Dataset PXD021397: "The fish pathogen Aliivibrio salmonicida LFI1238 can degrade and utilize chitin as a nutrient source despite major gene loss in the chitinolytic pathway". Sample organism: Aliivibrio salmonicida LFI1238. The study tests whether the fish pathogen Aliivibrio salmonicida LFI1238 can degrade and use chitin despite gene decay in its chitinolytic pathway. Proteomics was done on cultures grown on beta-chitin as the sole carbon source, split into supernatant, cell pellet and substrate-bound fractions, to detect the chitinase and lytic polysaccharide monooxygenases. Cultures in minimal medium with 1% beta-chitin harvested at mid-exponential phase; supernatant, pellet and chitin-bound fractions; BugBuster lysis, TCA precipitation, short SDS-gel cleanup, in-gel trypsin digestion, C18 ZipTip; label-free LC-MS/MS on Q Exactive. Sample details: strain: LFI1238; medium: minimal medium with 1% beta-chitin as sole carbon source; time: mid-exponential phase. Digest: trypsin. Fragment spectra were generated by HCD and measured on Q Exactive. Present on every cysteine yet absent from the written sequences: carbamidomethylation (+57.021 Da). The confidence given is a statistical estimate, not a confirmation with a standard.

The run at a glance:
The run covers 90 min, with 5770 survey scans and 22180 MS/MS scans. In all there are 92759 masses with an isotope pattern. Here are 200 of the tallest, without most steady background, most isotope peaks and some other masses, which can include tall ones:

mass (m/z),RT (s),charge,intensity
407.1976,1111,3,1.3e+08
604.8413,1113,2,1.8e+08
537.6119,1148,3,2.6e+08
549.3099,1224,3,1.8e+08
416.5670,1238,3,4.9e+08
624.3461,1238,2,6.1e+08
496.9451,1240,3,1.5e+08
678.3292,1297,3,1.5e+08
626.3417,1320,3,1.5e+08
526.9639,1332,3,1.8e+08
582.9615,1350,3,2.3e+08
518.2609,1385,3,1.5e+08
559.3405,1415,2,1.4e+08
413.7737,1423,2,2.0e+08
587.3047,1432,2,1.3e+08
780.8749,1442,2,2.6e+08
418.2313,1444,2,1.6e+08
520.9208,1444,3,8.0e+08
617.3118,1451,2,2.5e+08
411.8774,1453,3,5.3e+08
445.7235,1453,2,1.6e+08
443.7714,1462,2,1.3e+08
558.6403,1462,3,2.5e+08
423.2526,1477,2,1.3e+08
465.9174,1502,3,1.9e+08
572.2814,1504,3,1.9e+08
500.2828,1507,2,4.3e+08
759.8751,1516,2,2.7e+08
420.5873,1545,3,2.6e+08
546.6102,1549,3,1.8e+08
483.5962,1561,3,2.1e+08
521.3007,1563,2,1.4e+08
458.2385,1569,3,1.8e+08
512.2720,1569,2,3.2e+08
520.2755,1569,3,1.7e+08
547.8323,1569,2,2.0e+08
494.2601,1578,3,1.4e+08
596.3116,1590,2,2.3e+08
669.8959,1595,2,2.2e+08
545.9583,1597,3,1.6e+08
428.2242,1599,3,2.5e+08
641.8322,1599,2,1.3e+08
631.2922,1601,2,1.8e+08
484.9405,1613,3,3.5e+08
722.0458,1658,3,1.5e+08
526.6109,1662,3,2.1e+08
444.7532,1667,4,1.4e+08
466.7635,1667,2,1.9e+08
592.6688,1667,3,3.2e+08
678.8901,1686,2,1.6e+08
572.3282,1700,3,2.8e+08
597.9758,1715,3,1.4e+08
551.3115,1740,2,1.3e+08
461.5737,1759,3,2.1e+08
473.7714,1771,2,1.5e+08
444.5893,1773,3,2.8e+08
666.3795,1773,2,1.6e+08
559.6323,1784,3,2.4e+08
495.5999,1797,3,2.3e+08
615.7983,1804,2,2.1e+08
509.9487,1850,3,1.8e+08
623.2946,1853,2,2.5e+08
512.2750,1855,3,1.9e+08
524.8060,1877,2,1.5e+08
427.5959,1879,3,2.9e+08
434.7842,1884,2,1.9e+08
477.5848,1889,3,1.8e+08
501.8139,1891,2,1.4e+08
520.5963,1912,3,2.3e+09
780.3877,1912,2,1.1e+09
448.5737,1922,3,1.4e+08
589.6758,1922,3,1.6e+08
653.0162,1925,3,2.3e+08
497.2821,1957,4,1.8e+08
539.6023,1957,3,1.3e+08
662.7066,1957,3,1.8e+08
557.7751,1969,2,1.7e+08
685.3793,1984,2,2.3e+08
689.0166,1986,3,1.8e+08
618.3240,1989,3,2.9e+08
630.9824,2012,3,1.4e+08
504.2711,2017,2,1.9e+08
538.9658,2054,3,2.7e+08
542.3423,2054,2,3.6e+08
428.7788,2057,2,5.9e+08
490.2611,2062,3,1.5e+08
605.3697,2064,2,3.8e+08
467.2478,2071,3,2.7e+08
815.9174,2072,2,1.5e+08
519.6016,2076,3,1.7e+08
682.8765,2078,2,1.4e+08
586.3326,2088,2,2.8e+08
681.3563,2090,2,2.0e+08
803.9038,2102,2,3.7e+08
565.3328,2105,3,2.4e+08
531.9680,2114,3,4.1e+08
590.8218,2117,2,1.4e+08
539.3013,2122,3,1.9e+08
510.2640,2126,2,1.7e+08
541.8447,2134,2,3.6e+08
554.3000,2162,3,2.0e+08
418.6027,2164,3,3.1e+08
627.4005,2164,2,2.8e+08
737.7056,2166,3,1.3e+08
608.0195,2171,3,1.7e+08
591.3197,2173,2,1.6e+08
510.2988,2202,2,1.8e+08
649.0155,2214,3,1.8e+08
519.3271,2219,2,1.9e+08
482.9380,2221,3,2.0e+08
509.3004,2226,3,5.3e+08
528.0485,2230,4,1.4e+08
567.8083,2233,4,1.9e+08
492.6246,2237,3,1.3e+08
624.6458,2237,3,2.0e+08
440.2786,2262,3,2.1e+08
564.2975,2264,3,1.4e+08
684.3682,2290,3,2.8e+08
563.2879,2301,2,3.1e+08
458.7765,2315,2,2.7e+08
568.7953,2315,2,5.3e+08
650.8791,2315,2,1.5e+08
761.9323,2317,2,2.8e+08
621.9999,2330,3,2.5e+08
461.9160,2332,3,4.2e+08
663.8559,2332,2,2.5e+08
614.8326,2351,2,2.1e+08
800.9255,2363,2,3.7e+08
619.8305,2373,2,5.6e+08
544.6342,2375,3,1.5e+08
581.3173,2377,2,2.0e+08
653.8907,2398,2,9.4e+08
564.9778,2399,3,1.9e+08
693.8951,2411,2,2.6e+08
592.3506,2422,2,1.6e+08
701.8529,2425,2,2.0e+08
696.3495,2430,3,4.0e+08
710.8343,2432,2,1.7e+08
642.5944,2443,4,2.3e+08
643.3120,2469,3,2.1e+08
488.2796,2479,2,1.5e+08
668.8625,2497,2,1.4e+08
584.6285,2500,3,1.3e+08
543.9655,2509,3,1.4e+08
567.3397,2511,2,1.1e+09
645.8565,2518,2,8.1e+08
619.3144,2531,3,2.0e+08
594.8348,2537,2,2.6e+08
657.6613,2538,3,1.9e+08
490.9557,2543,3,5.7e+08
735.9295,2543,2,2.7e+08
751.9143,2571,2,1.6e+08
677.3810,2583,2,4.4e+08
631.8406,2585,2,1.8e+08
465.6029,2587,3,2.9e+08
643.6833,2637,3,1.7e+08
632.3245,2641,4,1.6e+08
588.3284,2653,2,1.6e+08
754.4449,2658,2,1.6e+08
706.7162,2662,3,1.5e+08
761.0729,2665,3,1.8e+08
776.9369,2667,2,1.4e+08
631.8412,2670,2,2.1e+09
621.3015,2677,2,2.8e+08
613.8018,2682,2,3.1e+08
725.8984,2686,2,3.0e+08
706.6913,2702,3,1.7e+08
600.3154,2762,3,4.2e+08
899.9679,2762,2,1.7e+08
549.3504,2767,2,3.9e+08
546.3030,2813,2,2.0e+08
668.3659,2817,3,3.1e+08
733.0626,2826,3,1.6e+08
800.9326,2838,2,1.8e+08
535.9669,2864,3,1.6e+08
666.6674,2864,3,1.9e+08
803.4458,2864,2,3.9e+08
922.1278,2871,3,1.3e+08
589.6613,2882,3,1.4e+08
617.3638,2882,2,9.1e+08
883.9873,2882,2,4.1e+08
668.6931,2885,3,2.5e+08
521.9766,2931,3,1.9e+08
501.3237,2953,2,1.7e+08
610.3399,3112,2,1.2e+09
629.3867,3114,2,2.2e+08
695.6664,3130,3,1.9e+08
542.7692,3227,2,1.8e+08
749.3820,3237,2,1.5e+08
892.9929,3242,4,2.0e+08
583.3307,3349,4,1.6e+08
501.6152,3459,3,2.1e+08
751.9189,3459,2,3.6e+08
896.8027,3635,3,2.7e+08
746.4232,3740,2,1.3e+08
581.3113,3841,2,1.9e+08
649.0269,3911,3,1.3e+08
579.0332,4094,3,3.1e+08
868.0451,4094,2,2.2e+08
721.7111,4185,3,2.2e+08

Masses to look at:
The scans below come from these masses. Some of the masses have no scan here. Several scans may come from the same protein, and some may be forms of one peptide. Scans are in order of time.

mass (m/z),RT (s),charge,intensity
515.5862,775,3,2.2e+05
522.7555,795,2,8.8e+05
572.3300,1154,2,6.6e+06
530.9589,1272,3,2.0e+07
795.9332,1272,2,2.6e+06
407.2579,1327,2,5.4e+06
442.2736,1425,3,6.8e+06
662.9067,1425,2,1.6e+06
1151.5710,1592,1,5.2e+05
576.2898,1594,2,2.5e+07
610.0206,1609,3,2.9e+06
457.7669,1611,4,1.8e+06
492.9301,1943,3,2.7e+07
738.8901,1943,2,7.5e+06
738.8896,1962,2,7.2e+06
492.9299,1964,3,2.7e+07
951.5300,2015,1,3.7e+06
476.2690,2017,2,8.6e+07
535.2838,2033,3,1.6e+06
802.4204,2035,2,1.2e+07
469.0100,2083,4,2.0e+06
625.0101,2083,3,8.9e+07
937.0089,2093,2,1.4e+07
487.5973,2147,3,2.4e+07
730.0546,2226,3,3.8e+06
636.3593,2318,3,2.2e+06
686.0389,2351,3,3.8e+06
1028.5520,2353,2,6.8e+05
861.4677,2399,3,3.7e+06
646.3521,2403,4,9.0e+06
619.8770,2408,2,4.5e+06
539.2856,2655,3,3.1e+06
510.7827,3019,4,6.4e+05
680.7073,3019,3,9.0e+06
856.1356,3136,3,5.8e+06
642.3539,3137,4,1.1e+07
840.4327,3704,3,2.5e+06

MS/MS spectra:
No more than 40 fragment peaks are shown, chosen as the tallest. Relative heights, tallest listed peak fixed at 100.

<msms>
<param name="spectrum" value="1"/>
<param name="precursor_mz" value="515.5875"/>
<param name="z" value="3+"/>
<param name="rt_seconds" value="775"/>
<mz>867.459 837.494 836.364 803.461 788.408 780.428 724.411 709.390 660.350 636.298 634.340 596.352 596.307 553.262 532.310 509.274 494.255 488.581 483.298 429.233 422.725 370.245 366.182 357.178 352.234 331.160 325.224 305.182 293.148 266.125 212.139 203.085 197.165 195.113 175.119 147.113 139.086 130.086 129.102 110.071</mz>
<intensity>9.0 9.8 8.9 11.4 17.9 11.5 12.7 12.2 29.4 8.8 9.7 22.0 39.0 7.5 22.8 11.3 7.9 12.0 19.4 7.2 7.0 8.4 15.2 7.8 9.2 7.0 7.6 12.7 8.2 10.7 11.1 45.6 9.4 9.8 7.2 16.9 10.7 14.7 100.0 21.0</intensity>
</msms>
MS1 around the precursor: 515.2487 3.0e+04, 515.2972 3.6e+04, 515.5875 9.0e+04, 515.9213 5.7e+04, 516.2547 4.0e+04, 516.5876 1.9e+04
Identified fragments:
147.11,y1
509.27,y4
596.31,y5
709.39,y6
780.43,y7
867.46,y8
836.36,b8
129.10,y1-H2O
130.09,y1-NH3
532.31,y5-CH4SO
803.46,y8-CH4SO
494.26,parent-CH4SO^3
Candidate peptides:
1) M[Oxidation]MGDKVSAISSM[Oxidation]KK: 0.50
2) MM[Oxidation]GDKVSAISSM[Oxidation]KK: 0.40
The peaks do not settle the modification site.

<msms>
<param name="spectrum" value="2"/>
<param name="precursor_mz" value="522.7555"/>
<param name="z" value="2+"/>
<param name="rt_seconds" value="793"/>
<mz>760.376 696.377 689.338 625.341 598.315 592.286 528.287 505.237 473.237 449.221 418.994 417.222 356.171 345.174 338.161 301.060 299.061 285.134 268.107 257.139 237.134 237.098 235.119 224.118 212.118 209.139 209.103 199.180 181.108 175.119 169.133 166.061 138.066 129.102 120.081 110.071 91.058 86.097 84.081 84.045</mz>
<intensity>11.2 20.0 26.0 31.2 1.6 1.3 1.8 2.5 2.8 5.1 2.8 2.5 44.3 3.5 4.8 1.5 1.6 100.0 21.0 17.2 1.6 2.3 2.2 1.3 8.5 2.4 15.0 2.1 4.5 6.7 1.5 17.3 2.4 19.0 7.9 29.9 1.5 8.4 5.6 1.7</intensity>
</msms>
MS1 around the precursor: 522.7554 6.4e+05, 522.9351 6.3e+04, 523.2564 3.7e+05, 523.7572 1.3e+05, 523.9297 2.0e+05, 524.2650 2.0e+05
Identified fragments:
175.12,y1
592.29,y6
689.34,y7
345.17,y7^2
760.38,y8
449.22,y9^2
285.13,b2
356.17,b3
528.29,y6-CH4SO
625.34,y7-CH4SO
696.38,y8-CH4SO
417.22,y9-CH4SO^2
338.16,b3-H2O
257.14,a2
181.11,internal-HA-CO
209.10,internal-HA
110.07,H immonium
120.08,F immonium
Candidate peptides:
1) FHAPGGM[Oxidation]GVR: 0.99

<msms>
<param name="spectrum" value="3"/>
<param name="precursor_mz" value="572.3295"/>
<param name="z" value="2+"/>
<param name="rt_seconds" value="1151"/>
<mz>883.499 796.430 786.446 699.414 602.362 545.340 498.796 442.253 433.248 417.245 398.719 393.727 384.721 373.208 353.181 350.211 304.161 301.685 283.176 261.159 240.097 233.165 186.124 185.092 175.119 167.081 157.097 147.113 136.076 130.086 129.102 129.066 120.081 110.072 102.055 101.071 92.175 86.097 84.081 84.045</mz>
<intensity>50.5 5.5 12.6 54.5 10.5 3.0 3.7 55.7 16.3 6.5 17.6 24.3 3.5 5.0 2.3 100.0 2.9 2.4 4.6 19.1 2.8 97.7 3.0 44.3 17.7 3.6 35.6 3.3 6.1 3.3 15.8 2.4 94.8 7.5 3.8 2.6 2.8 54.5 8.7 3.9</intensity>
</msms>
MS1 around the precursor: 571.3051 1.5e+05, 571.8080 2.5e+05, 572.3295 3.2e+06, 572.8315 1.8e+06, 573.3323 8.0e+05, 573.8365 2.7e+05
Identified fragments:
175.12,y1
304.16,y2
417.25,y3
545.34,y4
602.36,y5
301.69,y5^2
699.41,y6
350.21,y6^2
786.45,y7
393.73,y7^2
883.50,y8
442.25,y8^2
498.80,y9^2
261.16,b2
384.72,y7-H2O^2
433.25,y8-H2O^2
233.17,a2
157.10,internal-PS-CO
167.08,internal-PS-H2O
185.09,internal-PS
186.12,internal-GK
283.18,internal-PGK
84.05,E-H2O immonium
84.08,K-NH3 immonium
86.10,L/I immonium
102.06,E immonium
120.08,F immonium
Candidate peptides:
1) FLPSPGKIER: 0.99

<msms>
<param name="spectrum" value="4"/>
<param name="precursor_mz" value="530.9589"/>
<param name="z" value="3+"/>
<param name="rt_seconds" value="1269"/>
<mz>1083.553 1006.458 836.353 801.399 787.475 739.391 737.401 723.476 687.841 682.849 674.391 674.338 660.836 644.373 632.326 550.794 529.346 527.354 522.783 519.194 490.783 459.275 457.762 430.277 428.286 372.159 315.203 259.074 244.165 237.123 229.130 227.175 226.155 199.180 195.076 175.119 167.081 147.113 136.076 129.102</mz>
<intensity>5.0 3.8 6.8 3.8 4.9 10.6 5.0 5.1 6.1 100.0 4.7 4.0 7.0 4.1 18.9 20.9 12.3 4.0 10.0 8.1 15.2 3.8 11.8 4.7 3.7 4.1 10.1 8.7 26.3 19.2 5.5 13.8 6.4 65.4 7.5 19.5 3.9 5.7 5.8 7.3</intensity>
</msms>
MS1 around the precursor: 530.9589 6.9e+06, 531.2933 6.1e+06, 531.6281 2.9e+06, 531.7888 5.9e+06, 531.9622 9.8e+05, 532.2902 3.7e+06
Identified fragments:
175.12,y1
430.28,y4
529.35,y5
644.37,y6
457.76,y8^2
550.79,y10^2
632.33,y11^2
682.85,y12^2
739.39,y13^2
227.18,b2
229.13,y2-NH3
1083.55,y10-NH3
674.34,y12-NH3^2
199.18,a2
136.08,Y immonium
Candidate peptides:
1) LITYGENRDVAIAR: 0.99
Likely interfering peptide: QM[Oxidation]IM[Oxidation]VLAPK (2+), giving y1 147.11, y2 244.17, y3 315.20, y4 428.29, y5 527.35, y6 674.39, y7 787.48

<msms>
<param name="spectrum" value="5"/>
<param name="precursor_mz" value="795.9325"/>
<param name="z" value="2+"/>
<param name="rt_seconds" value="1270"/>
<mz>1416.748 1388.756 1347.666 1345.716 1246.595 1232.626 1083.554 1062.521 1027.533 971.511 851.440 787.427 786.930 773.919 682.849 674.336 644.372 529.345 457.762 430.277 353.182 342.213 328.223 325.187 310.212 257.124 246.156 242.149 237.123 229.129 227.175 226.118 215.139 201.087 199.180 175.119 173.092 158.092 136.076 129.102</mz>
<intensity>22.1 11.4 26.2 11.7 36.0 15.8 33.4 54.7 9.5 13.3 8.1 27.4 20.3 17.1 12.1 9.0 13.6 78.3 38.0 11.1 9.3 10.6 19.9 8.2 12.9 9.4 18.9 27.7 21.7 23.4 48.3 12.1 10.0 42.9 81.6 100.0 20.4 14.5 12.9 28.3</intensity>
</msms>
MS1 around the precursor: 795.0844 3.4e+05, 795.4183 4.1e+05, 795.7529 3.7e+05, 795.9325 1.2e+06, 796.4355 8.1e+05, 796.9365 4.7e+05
The same neutral mass as scan 4, at another charge and at about the same time. The peaks in common include scan 4's b2, y1, y4, y5, y6, y8^2 and y12^2.
Identified fragments:
175.12,y1
246.16,y2
430.28,y4
529.35,y5
644.37,y6
457.76,y8^2
682.85,y12^2
227.18,b2
328.22,b3
1062.52,b9
1232.63,b11
1345.72,b12
1416.75,b13
158.09,y1-NH3
229.13,y2-NH3
342.21,y3-NH3
1083.55,y10-NH3
1347.67,y12-NH3
674.34,y12-NH3^2
310.21,b3-H2O
199.18,a2
1388.76,a13
786.93,parent-H2O^2
787.43,parent-NH3^2
215.14,internal-IT
136.08,Y immonium
Candidate peptides:
1) LITYGENRDVAIAR: 0.99

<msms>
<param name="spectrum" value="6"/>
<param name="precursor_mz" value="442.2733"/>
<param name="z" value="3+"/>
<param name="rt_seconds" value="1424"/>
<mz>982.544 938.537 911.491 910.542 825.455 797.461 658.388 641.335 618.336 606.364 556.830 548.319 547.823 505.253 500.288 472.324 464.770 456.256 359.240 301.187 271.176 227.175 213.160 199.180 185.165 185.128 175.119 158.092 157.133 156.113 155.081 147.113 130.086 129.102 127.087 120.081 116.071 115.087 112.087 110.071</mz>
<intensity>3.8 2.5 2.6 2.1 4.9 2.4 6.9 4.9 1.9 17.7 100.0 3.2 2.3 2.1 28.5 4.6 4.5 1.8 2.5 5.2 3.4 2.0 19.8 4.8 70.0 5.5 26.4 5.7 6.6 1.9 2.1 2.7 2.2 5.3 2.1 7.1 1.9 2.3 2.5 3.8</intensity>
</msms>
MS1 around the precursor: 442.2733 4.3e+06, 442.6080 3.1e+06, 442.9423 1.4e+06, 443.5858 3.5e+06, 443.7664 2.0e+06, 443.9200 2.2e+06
Identified fragments:
175.12,y1
359.24,y3
472.32,y4
301.19,y5^2
658.39,y6
464.77,y8^2
500.29,y9^2
556.83,y10^2
606.36,y11^2
213.16,b2
158.09,y1-NH3
271.18,y2-NH3
797.46,y7-NH3
456.26,y8-NH3^2
982.54,y9-NH3
547.82,y10-H2O^2
548.32,y10-NH3^2
185.17,a2
157.13,internal-IA-CO
185.13,internal-IA
112.09,R-NH3 immonium
Candidate peptides:
1) LVIANRGEIALR: 0.99

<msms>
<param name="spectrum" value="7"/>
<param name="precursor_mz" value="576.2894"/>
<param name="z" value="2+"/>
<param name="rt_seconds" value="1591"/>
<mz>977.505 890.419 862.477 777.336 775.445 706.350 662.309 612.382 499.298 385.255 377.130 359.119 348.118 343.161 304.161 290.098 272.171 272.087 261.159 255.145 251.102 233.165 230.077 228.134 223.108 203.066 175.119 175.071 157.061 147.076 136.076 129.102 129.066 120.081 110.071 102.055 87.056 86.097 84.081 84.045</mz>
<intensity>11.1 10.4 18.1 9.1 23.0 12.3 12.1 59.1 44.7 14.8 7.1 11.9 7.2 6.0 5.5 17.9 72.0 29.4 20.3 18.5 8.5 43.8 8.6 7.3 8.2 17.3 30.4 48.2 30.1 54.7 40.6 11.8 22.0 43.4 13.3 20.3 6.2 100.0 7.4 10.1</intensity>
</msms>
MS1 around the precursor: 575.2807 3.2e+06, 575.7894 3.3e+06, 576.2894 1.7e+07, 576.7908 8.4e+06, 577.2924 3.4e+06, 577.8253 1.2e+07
Identified fragments:
175.12,y1
272.17,y2
385.26,y3
499.30,y4
612.38,y5
775.45,y6
862.48,y7
977.51,y8
175.07,b2
290.10,b3
377.13,b4
255.15,y2-NH3
157.06,b2-H2O
272.09,b3-H2O
359.12,b4-H2O
147.08,a2
203.07,internal-SD
223.11,internal-SY-CO
228.13,internal-LN
251.10,internal-SY
86.10,L/I immonium
87.06,N immonium
136.08,Y immonium
Candidate peptides:
1) SSDSYLNIPR: 0.99

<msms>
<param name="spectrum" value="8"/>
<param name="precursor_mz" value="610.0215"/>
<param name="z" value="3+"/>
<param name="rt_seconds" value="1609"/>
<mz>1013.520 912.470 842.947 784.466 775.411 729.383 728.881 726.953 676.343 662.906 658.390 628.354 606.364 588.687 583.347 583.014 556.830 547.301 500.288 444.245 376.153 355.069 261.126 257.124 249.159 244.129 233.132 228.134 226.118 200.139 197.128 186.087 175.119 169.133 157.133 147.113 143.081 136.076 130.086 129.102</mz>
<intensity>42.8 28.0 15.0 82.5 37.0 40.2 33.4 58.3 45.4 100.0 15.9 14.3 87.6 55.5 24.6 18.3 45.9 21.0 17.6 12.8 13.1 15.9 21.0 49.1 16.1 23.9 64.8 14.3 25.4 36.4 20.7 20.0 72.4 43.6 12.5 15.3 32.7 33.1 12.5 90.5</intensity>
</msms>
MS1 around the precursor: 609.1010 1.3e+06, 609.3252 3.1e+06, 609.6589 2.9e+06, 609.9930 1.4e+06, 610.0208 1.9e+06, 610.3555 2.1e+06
Compared with scan 6, the neutral mass is about 503.24 Da heavier. Recurring here: that scan's y1, y6, y9^2, y10^2 and y11^2.
Identified fragments:
175.12,y1
658.39,y6
500.29,y9^2
556.83,y10^2
606.36,y11^2
662.91,y12^2
726.95,y13^2
784.47,y14^2
261.13,b2
376.15,b3
197.13,b2-CH4SO
233.13,a2
588.69,parent-CH4SO^3
186.09,internal-AN
244.13,internal-DK
Candidate peptides:
1) M[Oxidation]LDKLVIANRGEIALR: 0.99

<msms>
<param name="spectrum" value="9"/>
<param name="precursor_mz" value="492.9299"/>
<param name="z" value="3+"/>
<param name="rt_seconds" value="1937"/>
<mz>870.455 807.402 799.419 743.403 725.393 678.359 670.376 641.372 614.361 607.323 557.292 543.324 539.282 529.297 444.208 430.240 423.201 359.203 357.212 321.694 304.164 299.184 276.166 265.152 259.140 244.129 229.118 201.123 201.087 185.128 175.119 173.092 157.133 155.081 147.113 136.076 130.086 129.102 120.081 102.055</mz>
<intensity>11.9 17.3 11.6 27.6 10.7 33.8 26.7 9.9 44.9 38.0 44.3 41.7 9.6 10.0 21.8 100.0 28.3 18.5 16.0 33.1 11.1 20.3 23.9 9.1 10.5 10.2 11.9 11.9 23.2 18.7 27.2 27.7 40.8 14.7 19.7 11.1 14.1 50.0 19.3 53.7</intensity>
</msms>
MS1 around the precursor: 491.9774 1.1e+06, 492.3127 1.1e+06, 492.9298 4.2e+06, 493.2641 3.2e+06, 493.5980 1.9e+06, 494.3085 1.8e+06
Identified fragments:
175.12,y1
276.17,y2
423.20,y3
607.32,y5
304.16,y5^2
678.36,y6
807.40,y7
201.09,b2
444.21,b4
557.29,b5
670.38,b6
799.42,b7
870.46,b8
259.14,y2-NH3
359.20,y3-CH4SO
430.24,y4-CH4SO
543.32,y5-CH4SO
614.36,y6-CH4SO
743.40,y7-CH4SO
539.28,b5-H2O
173.09,a2
529.30,a5
357.21,internal-KDL
102.06,E immonium
Candidate peptides:
1) AEKDLIEAIAM[Oxidation]TR: 0.99

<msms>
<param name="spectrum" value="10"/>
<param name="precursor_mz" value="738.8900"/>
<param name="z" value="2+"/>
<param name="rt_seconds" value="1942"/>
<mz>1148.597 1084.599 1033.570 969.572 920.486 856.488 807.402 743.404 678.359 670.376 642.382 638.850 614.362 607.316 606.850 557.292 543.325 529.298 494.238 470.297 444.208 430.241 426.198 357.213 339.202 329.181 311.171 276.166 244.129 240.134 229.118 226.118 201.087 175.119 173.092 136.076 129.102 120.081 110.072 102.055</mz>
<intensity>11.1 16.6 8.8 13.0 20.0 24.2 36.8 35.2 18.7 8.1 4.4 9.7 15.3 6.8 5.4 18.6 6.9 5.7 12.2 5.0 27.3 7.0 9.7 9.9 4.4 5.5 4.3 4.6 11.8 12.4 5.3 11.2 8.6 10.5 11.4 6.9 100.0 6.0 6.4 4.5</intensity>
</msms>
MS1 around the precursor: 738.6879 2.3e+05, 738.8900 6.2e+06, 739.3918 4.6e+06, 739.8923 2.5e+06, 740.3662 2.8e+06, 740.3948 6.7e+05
The same neutral mass as scan 9, at another charge and at about the same time. Shared peaks include that scan's b4, b5, b6, y1, y2, y5, y6 and y7.
Identified fragments:
175.12,y1
276.17,y2
494.24,y4
607.32,y5
678.36,y6
807.40,y7
920.49,y8
1033.57,y9
1148.60,y10
638.85,y11^2
201.09,b2
329.18,b3
444.21,b4
557.29,b5
670.38,b6
430.24,y4-CH4SO
543.33,y5-CH4SO
614.36,y6-CH4SO
743.40,y7-CH4SO
856.49,y8-CH4SO
969.57,y9-CH4SO
1084.60,y10-CH4SO
606.85,y11-CH4SO^2
311.17,b3-H2O
426.20,b4-H2O
173.09,a2
529.30,a5
642.38,a6
229.12,internal-DL
244.13,internal-KD
357.21,internal-KDL
470.30,internal-KDLI
102.06,E immonium
Candidate peptides:
1) AEKDLIEAIAM[Oxidation]TR: 0.99

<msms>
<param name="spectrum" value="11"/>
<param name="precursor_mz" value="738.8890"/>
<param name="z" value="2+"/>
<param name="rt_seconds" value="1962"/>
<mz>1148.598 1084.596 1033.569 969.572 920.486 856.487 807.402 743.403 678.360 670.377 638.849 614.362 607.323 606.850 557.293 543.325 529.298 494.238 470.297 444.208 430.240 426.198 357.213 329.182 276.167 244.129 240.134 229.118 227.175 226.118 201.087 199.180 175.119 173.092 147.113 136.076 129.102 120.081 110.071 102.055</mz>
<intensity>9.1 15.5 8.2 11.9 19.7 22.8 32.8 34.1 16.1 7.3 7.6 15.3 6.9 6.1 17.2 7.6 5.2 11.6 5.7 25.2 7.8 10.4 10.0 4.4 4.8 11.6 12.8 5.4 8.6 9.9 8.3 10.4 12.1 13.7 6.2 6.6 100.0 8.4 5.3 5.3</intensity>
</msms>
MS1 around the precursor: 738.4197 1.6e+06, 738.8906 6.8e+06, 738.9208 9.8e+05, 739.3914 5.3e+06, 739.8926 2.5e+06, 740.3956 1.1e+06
Same precursor as scan 10 and at about the same time. Recurring here: scan 10's y4, y5, y6, y7, y8, y9, y10 and y11^2.
Identified fragments:
175.12,y1
276.17,y2
494.24,y4
607.32,y5
678.36,y6
807.40,y7
920.49,y8
1033.57,y9
1148.60,y10
638.85,y11^2
201.09,b2
329.18,b3
444.21,b4
557.29,b5
670.38,b6
430.24,y4-CH4SO
543.33,y5-CH4SO
614.36,y6-CH4SO
743.40,y7-CH4SO
856.49,y8-CH4SO
969.57,y9-CH4SO
1084.60,y10-CH4SO
606.85,y11-CH4SO^2
426.20,b4-H2O
173.09,a2
529.30,a5
357.21,internal-KDL
470.30,internal-KDLI
102.06,E immonium
Candidate peptides:
1) AEKDLIEAIAM[Oxidation]TR: 0.99

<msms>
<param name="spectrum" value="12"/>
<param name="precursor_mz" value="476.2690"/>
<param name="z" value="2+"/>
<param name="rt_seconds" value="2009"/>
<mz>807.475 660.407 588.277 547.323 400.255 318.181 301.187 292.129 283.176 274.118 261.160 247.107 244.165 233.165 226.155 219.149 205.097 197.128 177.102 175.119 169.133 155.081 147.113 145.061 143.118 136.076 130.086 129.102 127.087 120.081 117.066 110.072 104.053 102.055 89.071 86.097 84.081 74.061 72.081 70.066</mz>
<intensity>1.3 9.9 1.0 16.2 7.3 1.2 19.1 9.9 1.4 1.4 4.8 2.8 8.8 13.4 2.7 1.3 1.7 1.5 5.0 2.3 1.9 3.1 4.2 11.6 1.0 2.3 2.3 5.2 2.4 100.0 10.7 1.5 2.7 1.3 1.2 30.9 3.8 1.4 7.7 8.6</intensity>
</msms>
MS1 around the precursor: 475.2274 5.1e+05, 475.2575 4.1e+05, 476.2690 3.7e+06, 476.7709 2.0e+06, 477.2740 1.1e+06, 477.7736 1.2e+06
Identified fragments:
147.11,y1
244.17,y2
301.19,y3
400.26,y4
547.32,y5
660.41,y6
807.48,y7
145.06,b2
292.13,b3
129.10,y1-H2O
130.09,y1-NH3
226.16,y2-H2O
283.18,y3-H2O
274.12,b3-H2O
117.07,a2
127.09,internal-GP-CO
155.08,internal-GP
177.10,internal-GF-CO
205.10,internal-GF
233.17,internal-FI-CO
261.16,internal-FI
318.18,internal-GFI
70.07,P immonium
72.08,V immonium
84.08,K-NH3 immonium
86.10,L/I immonium
120.08,F immonium
Candidate peptides:
1) SGFIFVGPK: 0.99

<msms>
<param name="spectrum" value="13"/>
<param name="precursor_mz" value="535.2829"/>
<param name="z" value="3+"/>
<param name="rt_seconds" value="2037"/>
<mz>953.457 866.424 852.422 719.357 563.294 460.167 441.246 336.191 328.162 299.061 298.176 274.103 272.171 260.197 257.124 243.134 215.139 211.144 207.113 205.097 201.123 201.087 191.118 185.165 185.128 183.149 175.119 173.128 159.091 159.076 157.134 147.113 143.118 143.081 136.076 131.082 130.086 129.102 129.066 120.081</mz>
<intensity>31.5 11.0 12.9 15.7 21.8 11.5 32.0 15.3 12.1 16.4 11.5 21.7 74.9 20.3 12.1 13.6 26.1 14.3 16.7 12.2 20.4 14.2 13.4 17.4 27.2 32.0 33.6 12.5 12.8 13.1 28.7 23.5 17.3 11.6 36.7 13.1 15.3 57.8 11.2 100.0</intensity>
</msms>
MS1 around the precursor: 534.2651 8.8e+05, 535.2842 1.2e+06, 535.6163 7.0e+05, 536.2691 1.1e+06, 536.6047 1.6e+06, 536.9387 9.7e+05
Identified fragments:
147.11,y1
260.20,y2
719.36,y6
866.42,y7
953.46,y8
185.13,b2
441.25,b5
129.10,y1-H2O
130.09,y1-NH3
157.13,a2
257.12,internal-AGQ
298.18,internal-PLS
328.16,internal-AAGQ
460.17,internal-TQDD
120.08,F immonium
Candidate peptides:
1) IAAGQPLSFTQDDIK: 0.99

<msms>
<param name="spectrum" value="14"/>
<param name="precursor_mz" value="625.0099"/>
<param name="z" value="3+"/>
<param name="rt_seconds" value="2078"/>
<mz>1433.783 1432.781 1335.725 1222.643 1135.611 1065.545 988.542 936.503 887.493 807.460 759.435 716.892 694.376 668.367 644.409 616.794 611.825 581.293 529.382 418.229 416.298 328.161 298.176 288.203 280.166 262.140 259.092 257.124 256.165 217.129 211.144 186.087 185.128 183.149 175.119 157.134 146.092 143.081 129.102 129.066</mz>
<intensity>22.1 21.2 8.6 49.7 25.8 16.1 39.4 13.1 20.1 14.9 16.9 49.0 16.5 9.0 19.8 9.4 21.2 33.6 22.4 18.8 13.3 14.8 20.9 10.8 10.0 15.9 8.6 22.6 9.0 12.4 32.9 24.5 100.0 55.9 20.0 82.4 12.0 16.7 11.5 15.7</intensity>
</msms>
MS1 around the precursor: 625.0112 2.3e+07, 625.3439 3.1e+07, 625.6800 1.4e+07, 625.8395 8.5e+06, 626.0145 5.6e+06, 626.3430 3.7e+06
Compared with scan 13, the neutral mass is about 269.18 Da heavier. Shared peaks include that scan's b2. Moved by the same mass: that scan's y1 to 416.30 (y3 here), y2 to 529.38 (y4 here), y6 to 988.54 (y8 here), y7 to 1135.61 (y9 here), y8 to 1222.64 (y10 here).
Identified fragments:
175.12,y1
288.20,y2
416.30,y3
529.38,y4
644.41,y5
759.44,y6
887.49,y7
988.54,y8
1135.61,y9
1222.64,y10
611.83,y10^2
1335.73,y11
668.37,y11^2
1432.78,y12
716.89,y12^2
185.13,b2
256.17,b3
157.13,a2
129.07,internal-AG
143.08,internal-AA
183.15,internal-PL-CO
186.09,internal-GQ
211.14,internal-PL
257.12,internal-AGQ
280.17,internal-PLS-H2O
298.18,internal-PLS
328.16,internal-AAGQ
1433.78,y12+i
Candidate peptides:
1) IAAGQPLSFTQDDIKLR: 0.99

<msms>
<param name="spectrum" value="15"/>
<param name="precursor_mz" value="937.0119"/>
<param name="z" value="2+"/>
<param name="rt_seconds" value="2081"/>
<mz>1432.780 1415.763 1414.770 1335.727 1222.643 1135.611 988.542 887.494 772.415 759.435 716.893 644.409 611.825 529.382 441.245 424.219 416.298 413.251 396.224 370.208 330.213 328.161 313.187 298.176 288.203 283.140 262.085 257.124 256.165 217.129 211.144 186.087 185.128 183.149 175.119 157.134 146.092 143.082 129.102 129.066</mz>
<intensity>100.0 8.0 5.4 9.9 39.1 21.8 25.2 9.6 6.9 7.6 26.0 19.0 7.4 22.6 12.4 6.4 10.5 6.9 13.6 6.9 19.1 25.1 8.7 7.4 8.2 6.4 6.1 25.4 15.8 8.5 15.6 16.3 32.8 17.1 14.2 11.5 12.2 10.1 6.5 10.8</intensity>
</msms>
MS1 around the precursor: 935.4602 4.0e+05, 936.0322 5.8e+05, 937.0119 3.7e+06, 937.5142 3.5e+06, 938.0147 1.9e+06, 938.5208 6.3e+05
Same neutral mass as scan 14, at another charge and at about the same time. Recurring here: that scan's y7, y8, y9, y10, y10^2, y11, y12 and y12^2.
Identified fragments:
175.12,y1
288.20,y2
416.30,y3
529.38,y4
644.41,y5
759.44,y6
887.49,y7
988.54,y8
1135.61,y9
1222.64,y10
611.83,y10^2
1335.73,y11
1432.78,y12
716.89,y12^2
185.13,b2
256.17,b3
313.19,b4
441.25,b5
1414.77,y12-H2O
1415.76,y12-NH3
772.42,y13-NH3^2
424.22,b5-NH3
157.13,a2
413.25,a5
129.07,internal-AG
143.08,internal-AA
183.15,internal-PL-CO
186.09,internal-GQ
211.14,internal-PL
257.12,internal-AGQ
283.14,internal-GQP
298.18,internal-PLS
328.16,internal-AAGQ
396.22,internal-GQPL
Candidate peptides:
1) IAAGQPLSFTQDDIKLR: 0.99

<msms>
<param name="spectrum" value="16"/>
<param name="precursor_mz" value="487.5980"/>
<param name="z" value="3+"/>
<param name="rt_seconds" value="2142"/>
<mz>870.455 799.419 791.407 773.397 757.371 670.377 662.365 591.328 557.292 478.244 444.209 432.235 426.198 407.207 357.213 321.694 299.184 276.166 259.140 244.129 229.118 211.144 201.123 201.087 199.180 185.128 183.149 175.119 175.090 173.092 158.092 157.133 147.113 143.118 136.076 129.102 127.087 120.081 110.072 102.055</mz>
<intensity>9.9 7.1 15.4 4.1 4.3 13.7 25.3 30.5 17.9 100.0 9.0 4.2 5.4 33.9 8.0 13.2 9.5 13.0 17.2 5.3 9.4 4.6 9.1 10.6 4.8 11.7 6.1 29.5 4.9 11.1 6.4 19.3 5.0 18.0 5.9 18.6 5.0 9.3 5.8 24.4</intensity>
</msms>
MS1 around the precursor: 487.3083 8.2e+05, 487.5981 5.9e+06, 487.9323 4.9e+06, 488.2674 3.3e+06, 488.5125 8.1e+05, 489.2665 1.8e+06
Against scan 11, this peptide measures about 15.99 Da lighter. The peaks in common include that scan's b2, b4, b5, b6, y1 and y2. Shifted by that mass: scan 11's y4 to 478.24, y5 to 591.33, y6 to 662.37, y7 to 791.41.
Identified fragments:
175.12,y1
276.17,y2
407.21,y3
478.24,y4
591.33,y5
662.37,y6
791.41,y7
201.09,b2
444.21,b4
557.29,b5
670.38,b6
799.42,b7
870.46,b8
158.09,y1-NH3
259.14,y2-NH3
773.40,y7-H2O
426.20,b4-H2O
173.09,a2
157.13,internal-AI-CO
185.13,internal-AI
201.12,internal-DL-CO
229.12,internal-DL
244.13,internal-KD
357.21,internal-KDL
102.06,E immonium
Candidate peptides:
1) AEKDLIEAIAMTR: 0.99

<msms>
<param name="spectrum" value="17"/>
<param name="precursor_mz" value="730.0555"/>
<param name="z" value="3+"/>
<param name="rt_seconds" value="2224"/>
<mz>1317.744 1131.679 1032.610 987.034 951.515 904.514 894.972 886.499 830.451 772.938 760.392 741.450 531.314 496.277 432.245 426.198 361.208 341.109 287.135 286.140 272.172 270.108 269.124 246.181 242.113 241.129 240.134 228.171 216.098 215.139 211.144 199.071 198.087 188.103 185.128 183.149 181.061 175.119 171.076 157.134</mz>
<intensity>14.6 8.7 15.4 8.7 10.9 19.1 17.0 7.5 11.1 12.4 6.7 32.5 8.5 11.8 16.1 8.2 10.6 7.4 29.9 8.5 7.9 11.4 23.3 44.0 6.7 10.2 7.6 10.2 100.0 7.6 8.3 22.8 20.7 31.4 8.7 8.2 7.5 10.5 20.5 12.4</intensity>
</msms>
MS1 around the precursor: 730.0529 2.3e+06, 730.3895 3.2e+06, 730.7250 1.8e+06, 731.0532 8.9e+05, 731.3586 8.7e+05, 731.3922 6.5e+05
Identified fragments: none made
Candidate peptides: not identified

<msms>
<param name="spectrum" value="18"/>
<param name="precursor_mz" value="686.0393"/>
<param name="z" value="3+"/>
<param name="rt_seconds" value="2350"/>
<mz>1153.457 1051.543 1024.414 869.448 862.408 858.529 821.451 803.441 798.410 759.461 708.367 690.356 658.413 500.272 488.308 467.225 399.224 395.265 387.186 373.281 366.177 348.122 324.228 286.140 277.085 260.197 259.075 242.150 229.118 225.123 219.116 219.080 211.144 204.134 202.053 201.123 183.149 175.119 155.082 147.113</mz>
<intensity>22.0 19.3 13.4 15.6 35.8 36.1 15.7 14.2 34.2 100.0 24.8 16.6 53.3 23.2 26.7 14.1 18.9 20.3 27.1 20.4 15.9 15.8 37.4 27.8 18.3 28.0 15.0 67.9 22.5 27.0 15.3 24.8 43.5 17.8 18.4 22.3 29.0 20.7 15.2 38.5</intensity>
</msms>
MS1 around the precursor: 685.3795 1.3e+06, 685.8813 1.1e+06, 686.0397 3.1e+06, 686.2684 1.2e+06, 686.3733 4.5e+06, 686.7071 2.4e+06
Identified fragments:
147.11,y1
260.20,y2
373.28,y3
488.31,y4
658.41,y6
759.46,y7
858.53,y8
242.15,b2
708.37,b6
821.45,b7
1051.54,b9
225.12,b2-NH3
690.36,b6-H2O
803.44,b7-H2O
201.12,internal-VT
229.12,internal-VE
259.08,internal-EM[Oxidation]-H2O
277.09,internal-EM[Oxidation]
286.14,internal-GID
366.18,internal-VEH
387.19,internal-TGID
399.22,internal-GIDL
467.23,internal-VEHT
Candidate peptides:
1) IQVEHTITEM[Oxidation]VTGIDLIK: 0.99

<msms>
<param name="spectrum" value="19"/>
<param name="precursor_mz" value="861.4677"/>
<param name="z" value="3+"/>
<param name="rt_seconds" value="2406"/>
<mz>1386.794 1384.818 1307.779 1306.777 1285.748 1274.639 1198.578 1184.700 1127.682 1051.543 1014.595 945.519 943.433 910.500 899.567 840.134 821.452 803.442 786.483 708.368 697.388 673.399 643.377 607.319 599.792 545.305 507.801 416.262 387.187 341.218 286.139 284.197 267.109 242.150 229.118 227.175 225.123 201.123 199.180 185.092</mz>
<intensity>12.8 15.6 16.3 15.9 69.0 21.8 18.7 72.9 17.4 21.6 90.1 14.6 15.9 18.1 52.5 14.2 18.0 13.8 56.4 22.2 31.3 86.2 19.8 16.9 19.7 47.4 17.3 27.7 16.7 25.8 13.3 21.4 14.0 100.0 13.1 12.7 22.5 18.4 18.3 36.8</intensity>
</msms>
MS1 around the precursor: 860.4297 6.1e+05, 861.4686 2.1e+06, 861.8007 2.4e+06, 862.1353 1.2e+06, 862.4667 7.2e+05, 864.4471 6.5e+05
Against scan 18, the neutral mass is about 526.29 Da heavier. Recurring here: scan 18's b2, b6, b7 and b9. Shifted by that mass: scan 18's y1 to 673.40 (y5 here), y2 to 786.48 (y6 here), y3 to 899.57 (y7 here), y4 to 1014.60 (y8 here), y6 to 1184.70 (y10 here).
Identified fragments:
416.26,y3
545.31,y4
673.40,y5
786.48,y6
899.57,y7
1014.60,y8
507.80,y8^2
1127.68,y9
1184.70,y10
1285.75,y11
643.38,y11^2
1384.82,y12
242.15,b2
341.22,b3
607.32,b5
708.37,b6
821.45,b7
1051.54,b9
1198.58,b10
599.79,b10^2
225.12,b2-NH3
803.44,b7-H2O
840.13,parent-CH4SO^3
199.18,internal-LI-CO
201.12,internal-VT
227.18,internal-LI
229.12,internal-VE
267.11,internal-EH
286.14,internal-GID
387.19,internal-TGID
Candidate peptides:
1) IQVEHTITEM[Oxidation]VTGIDLIKEQLR: 0.99

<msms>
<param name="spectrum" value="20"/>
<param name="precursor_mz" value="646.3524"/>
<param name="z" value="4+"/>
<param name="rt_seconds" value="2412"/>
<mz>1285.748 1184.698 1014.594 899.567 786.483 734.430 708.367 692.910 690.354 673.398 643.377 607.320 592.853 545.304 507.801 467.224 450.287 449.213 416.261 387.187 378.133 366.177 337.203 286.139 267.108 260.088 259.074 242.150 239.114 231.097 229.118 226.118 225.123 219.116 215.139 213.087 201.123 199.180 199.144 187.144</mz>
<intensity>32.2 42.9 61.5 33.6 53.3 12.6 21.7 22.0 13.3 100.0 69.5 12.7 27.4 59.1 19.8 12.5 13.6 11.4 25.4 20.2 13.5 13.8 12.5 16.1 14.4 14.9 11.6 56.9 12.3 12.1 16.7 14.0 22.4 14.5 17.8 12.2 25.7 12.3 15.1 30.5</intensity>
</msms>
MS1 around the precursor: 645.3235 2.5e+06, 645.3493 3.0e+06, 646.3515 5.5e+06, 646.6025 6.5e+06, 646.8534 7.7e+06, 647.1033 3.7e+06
Same neutral mass as scan 19, in a different charge state and at about the same time. The peaks in common include scan 19's y5, y6, y7, y8, y8^2, y10, y11 and y11^2.
Identified fragments:
416.26,y3
545.30,y4
673.40,y5
337.20,y5^2
786.48,y6
899.57,y7
450.29,y7^2
1014.59,y8
507.80,y8^2
1184.70,y10
592.85,y10^2
1285.75,y11
643.38,y11^2
692.91,y12^2
242.15,b2
607.32,b5
708.37,b6
225.12,b2-NH3
690.35,b6-H2O
187.14,internal-TI-CO
201.12,internal-VT
213.09,internal-TE-H2O
215.14,internal-TI
229.12,internal-VE
231.10,internal-TE
239.11,internal-HT
267.11,internal-EH
286.14,internal-GID
366.18,internal-VEH
378.13,internal-TEM[Oxidation]
387.19,internal-TGID
467.22,internal-VEHT
Candidate peptides:
1) IQVEHTITEM[Oxidation]VTGIDLIKEQLR: 0.99

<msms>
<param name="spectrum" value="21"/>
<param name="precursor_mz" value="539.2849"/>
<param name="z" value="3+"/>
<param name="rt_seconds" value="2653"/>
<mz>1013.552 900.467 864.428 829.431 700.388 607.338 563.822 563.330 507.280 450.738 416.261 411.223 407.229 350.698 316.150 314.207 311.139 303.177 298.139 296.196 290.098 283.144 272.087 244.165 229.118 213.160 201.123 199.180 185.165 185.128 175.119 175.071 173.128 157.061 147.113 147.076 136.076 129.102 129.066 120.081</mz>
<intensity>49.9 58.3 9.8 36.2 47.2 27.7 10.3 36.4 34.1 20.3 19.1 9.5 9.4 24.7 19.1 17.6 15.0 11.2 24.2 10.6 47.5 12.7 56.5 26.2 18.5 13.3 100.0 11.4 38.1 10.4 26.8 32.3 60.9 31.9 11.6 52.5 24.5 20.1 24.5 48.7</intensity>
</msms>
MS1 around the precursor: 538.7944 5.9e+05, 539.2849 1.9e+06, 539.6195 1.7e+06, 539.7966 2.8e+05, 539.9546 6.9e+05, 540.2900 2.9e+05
Identified fragments:
175.12,y1
303.18,y2
416.26,y3
563.33,y4
700.39,y5
350.70,y5^2
829.43,y6
900.47,y7
450.74,y7^2
1013.55,y8
507.28,y8^2
563.82,y9^2
607.34,y10^2
175.07,b2
290.10,b3
157.06,b2-H2O
272.09,b3-H2O
147.08,a2
173.13,internal-IS-CO
185.13,internal-LA
201.12,internal-IS
229.12,internal-DI
296.20,internal-ISI-H2O
298.14,internal-SDI-H2O
314.21,internal-ISI
316.15,internal-SDI
120.08,F immonium
Candidate peptides:
1) SSDISILAEHFLQR: 0.99

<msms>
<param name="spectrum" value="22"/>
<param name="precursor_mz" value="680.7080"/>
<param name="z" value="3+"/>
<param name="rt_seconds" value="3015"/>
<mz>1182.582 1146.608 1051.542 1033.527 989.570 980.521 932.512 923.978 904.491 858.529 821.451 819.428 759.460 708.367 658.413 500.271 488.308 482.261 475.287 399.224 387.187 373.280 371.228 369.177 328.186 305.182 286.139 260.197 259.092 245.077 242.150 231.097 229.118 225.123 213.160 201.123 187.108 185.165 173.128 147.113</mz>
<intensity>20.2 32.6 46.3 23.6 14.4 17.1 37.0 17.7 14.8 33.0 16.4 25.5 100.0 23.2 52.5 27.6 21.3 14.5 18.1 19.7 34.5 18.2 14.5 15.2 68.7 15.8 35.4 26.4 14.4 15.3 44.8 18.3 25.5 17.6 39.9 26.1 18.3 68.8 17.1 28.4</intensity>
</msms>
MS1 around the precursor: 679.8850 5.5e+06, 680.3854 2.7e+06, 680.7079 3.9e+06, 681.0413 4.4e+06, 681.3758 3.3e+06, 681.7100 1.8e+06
Compared with scan 18, this peptide measures about 15.99 Da lighter. Recurring here: scan 18's b9, y1, y2, y3, y4, y6, y7 and y8.
Identified fragments:
147.11,y1
260.20,y2
373.28,y3
488.31,y4
658.41,y6
759.46,y7
858.53,y8
989.57,y9
242.15,b2
708.37,b6
821.45,b7
1051.54,b9
1182.58,b10
371.23,y7-H2O^2
225.12,b2-NH3
904.49,b8-H2O
1033.53,b9-H2O
173.13,internal-VT-CO
201.12,internal-VT
229.12,internal-VE
231.10,internal-TE
286.14,internal-GID
387.19,internal-TGID
399.22,internal-GIDL
Candidate peptides:
1) IQVEHTITEMVTGIDLIK: 0.99

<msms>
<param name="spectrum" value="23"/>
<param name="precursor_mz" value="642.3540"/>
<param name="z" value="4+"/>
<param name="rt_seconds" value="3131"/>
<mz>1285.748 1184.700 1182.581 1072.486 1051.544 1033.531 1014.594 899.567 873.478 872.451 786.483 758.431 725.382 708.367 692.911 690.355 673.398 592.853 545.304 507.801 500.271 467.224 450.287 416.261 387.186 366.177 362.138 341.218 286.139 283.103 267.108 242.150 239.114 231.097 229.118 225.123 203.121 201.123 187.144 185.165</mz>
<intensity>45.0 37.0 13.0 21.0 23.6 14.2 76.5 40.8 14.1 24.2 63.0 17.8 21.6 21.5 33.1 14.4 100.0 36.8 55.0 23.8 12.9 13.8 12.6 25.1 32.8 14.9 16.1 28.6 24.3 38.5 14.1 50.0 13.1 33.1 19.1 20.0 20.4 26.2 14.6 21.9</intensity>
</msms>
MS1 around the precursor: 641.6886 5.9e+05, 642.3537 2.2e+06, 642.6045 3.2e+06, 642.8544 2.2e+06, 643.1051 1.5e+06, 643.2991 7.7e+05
Relative to scan 20, the neutral mass is about 15.99 Da lighter. Recurring here: that scan's y7, y7^2, y8, y8^2, y10, y10^2, y11 and y12^2.
Identified fragments:
416.26,y3
545.30,y4
673.40,y5
786.48,y6
899.57,y7
450.29,y7^2
1014.59,y8
507.80,y8^2
1184.70,y10
592.85,y10^2
1285.75,y11
692.91,y12^2
758.43,y13^2
873.48,y15^2
242.15,b2
341.22,b3
708.37,b6
1051.54,b9
1182.58,b10
225.12,b2-NH3
690.36,b6-H2O
1033.53,b9-H2O
201.12,internal-VT
229.12,internal-VE
231.10,internal-TE
239.11,internal-HT
267.11,internal-EH
286.14,internal-GID
362.14,internal-TEM
366.18,internal-VEH
387.19,internal-TGID
467.22,internal-VEHT
Candidate peptides:
1) IQVEHTITEMVTGIDLIKEQLR: 0.99

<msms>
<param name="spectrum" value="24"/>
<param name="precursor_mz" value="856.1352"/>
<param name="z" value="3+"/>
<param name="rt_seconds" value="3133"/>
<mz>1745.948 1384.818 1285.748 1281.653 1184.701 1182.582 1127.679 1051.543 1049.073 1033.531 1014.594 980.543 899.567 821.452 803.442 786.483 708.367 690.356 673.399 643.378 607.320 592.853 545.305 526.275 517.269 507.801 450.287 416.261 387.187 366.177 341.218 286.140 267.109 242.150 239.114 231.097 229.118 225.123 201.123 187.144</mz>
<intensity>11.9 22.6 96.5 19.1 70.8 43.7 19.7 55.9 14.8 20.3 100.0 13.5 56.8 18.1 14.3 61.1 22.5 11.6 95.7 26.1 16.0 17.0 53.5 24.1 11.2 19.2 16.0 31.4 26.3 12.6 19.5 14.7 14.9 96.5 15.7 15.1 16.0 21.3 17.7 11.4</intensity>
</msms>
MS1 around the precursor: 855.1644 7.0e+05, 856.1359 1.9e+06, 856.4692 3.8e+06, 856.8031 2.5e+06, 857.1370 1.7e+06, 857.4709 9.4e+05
Same neutral mass as scan 23, in a different charge state and at about the same time. The peaks in common include that scan's y6, y7, y7^2, y8, y8^2, y10, y10^2 and y11.
Identified fragments:
416.26,y3
545.31,y4
673.40,y5
786.48,y6
899.57,y7
450.29,y7^2
1014.59,y8
507.80,y8^2
1127.68,y9
1184.70,y10
592.85,y10^2
1285.75,y11
643.38,y11^2
1384.82,y12
1745.95,y15
980.54,y17^2
1049.07,y18^2
242.15,b2
341.22,b3
607.32,b5
708.37,b6
821.45,b7
1051.54,b9
526.28,b9^2
1182.58,b10
1281.65,b11
225.12,b2-NH3
690.36,b6-H2O
803.44,b7-H2O
1033.53,b9-H2O
517.27,b9-H2O^2
201.12,internal-VT
229.12,internal-VE
231.10,internal-TE
239.11,internal-HT
267.11,internal-EH
286.14,internal-GID
366.18,internal-VEH
387.19,internal-TGID
Candidate peptides:
1) IQVEHTITEMVTGIDLIKEQLR: 0.99

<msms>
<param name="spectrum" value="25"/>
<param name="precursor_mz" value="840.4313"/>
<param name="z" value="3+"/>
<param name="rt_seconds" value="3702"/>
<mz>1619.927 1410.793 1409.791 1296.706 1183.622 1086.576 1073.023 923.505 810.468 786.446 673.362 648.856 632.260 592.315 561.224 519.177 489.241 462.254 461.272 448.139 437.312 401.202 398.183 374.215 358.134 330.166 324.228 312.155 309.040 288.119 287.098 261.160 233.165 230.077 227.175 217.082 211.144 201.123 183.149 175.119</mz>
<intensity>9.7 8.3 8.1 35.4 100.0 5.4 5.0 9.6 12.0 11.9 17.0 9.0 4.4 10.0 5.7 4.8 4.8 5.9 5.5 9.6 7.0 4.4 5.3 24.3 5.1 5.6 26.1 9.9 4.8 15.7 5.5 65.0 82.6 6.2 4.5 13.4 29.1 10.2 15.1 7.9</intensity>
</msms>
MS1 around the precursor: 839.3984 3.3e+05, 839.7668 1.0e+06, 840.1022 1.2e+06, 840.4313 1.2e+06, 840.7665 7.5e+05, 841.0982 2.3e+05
Identified fragments:
175.12,y1
201.12,b2
Candidate peptides:
1) TVKLTNPEMACACGILPANFRR: 0.45

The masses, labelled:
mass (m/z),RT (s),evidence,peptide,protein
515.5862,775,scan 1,M[Oxidation]MGDKVSAISSM[Oxidation]KK (site uncertain),accC
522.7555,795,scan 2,FHAPGGM[Oxidation]GVR,accC
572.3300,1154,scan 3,FLPSPGKIER,accC
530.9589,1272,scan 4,LITYGENRDVAIAR,accC
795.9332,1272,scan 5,LITYGENRDVAIAR,accC
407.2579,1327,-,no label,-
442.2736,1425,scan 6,LVIANRGEIALR,accC
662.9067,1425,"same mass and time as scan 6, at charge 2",LVIANRGEIALR,accC
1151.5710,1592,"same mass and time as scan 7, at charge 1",SSDSYLNIPR,accC
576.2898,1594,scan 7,SSDSYLNIPR,accC
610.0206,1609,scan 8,M[Oxidation]LDKLVIANRGEIALR,accC
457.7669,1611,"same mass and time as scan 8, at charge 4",M[Oxidation]LDKLVIANRGEIALR,accC
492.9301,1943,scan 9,AEKDLIEAIAM[Oxidation]TR,accC
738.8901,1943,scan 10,AEKDLIEAIAM[Oxidation]TR,accC
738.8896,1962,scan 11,AEKDLIEAIAM[Oxidation]TR,accC
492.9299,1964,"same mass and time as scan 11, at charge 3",AEKDLIEAIAM[Oxidation]TR,accC
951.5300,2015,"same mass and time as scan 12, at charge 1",SGFIFVGPK,accC
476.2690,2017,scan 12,SGFIFVGPK,accC
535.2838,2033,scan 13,IAAGQPLSFTQDDIK,accC
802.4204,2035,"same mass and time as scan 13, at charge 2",IAAGQPLSFTQDDIK,accC
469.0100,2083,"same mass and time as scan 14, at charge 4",IAAGQPLSFTQDDIKLR,accC
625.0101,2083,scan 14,IAAGQPLSFTQDDIKLR,accC
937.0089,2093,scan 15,IAAGQPLSFTQDDIKLR,accC
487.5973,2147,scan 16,AEKDLIEAIAMTR,accC
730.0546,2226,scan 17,no label,-
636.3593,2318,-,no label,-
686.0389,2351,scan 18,IQVEHTITEM[Oxidation]VTGIDLIK,accC
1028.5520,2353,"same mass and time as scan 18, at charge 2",IQVEHTITEM[Oxidation]VTGIDLIK,accC
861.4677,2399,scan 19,IQVEHTITEM[Oxidation]VTGIDLIKEQLR,accC
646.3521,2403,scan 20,IQVEHTITEM[Oxidation]VTGIDLIKEQLR,accC
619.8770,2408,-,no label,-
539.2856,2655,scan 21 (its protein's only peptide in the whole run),SSDISILAEHFLQR,Sigma-54 interacting regulatory protein (B6EMX3) (rests on one peptide)
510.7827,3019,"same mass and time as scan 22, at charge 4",IQVEHTITEMVTGIDLIK,accC
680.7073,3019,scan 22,IQVEHTITEMVTGIDLIK,accC
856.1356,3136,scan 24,IQVEHTITEMVTGIDLIKEQLR,accC
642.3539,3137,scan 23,IQVEHTITEMVTGIDLIKEQLR,accC
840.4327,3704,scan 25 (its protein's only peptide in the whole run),TVKLTNPEMACACGILPANFRR (only a guess),"Uncharacterized protein (B6EQI5), if the peptide is right (rests on one peptide)"

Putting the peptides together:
- Scans 1, 2, 3, 4, 5, 6, 7, 8, 9, 10, 11, 12, 13, 14, 15, 16, 18, 19, 20, 22, 23 and 24: 13 peptides of Biotin carboxylase (accC, B6ENA2). These scans cover residues 1-16, 56-65, 98-106, 112-125, 174-186, 293-331, 347-366 and 388-401 of its 447 residues.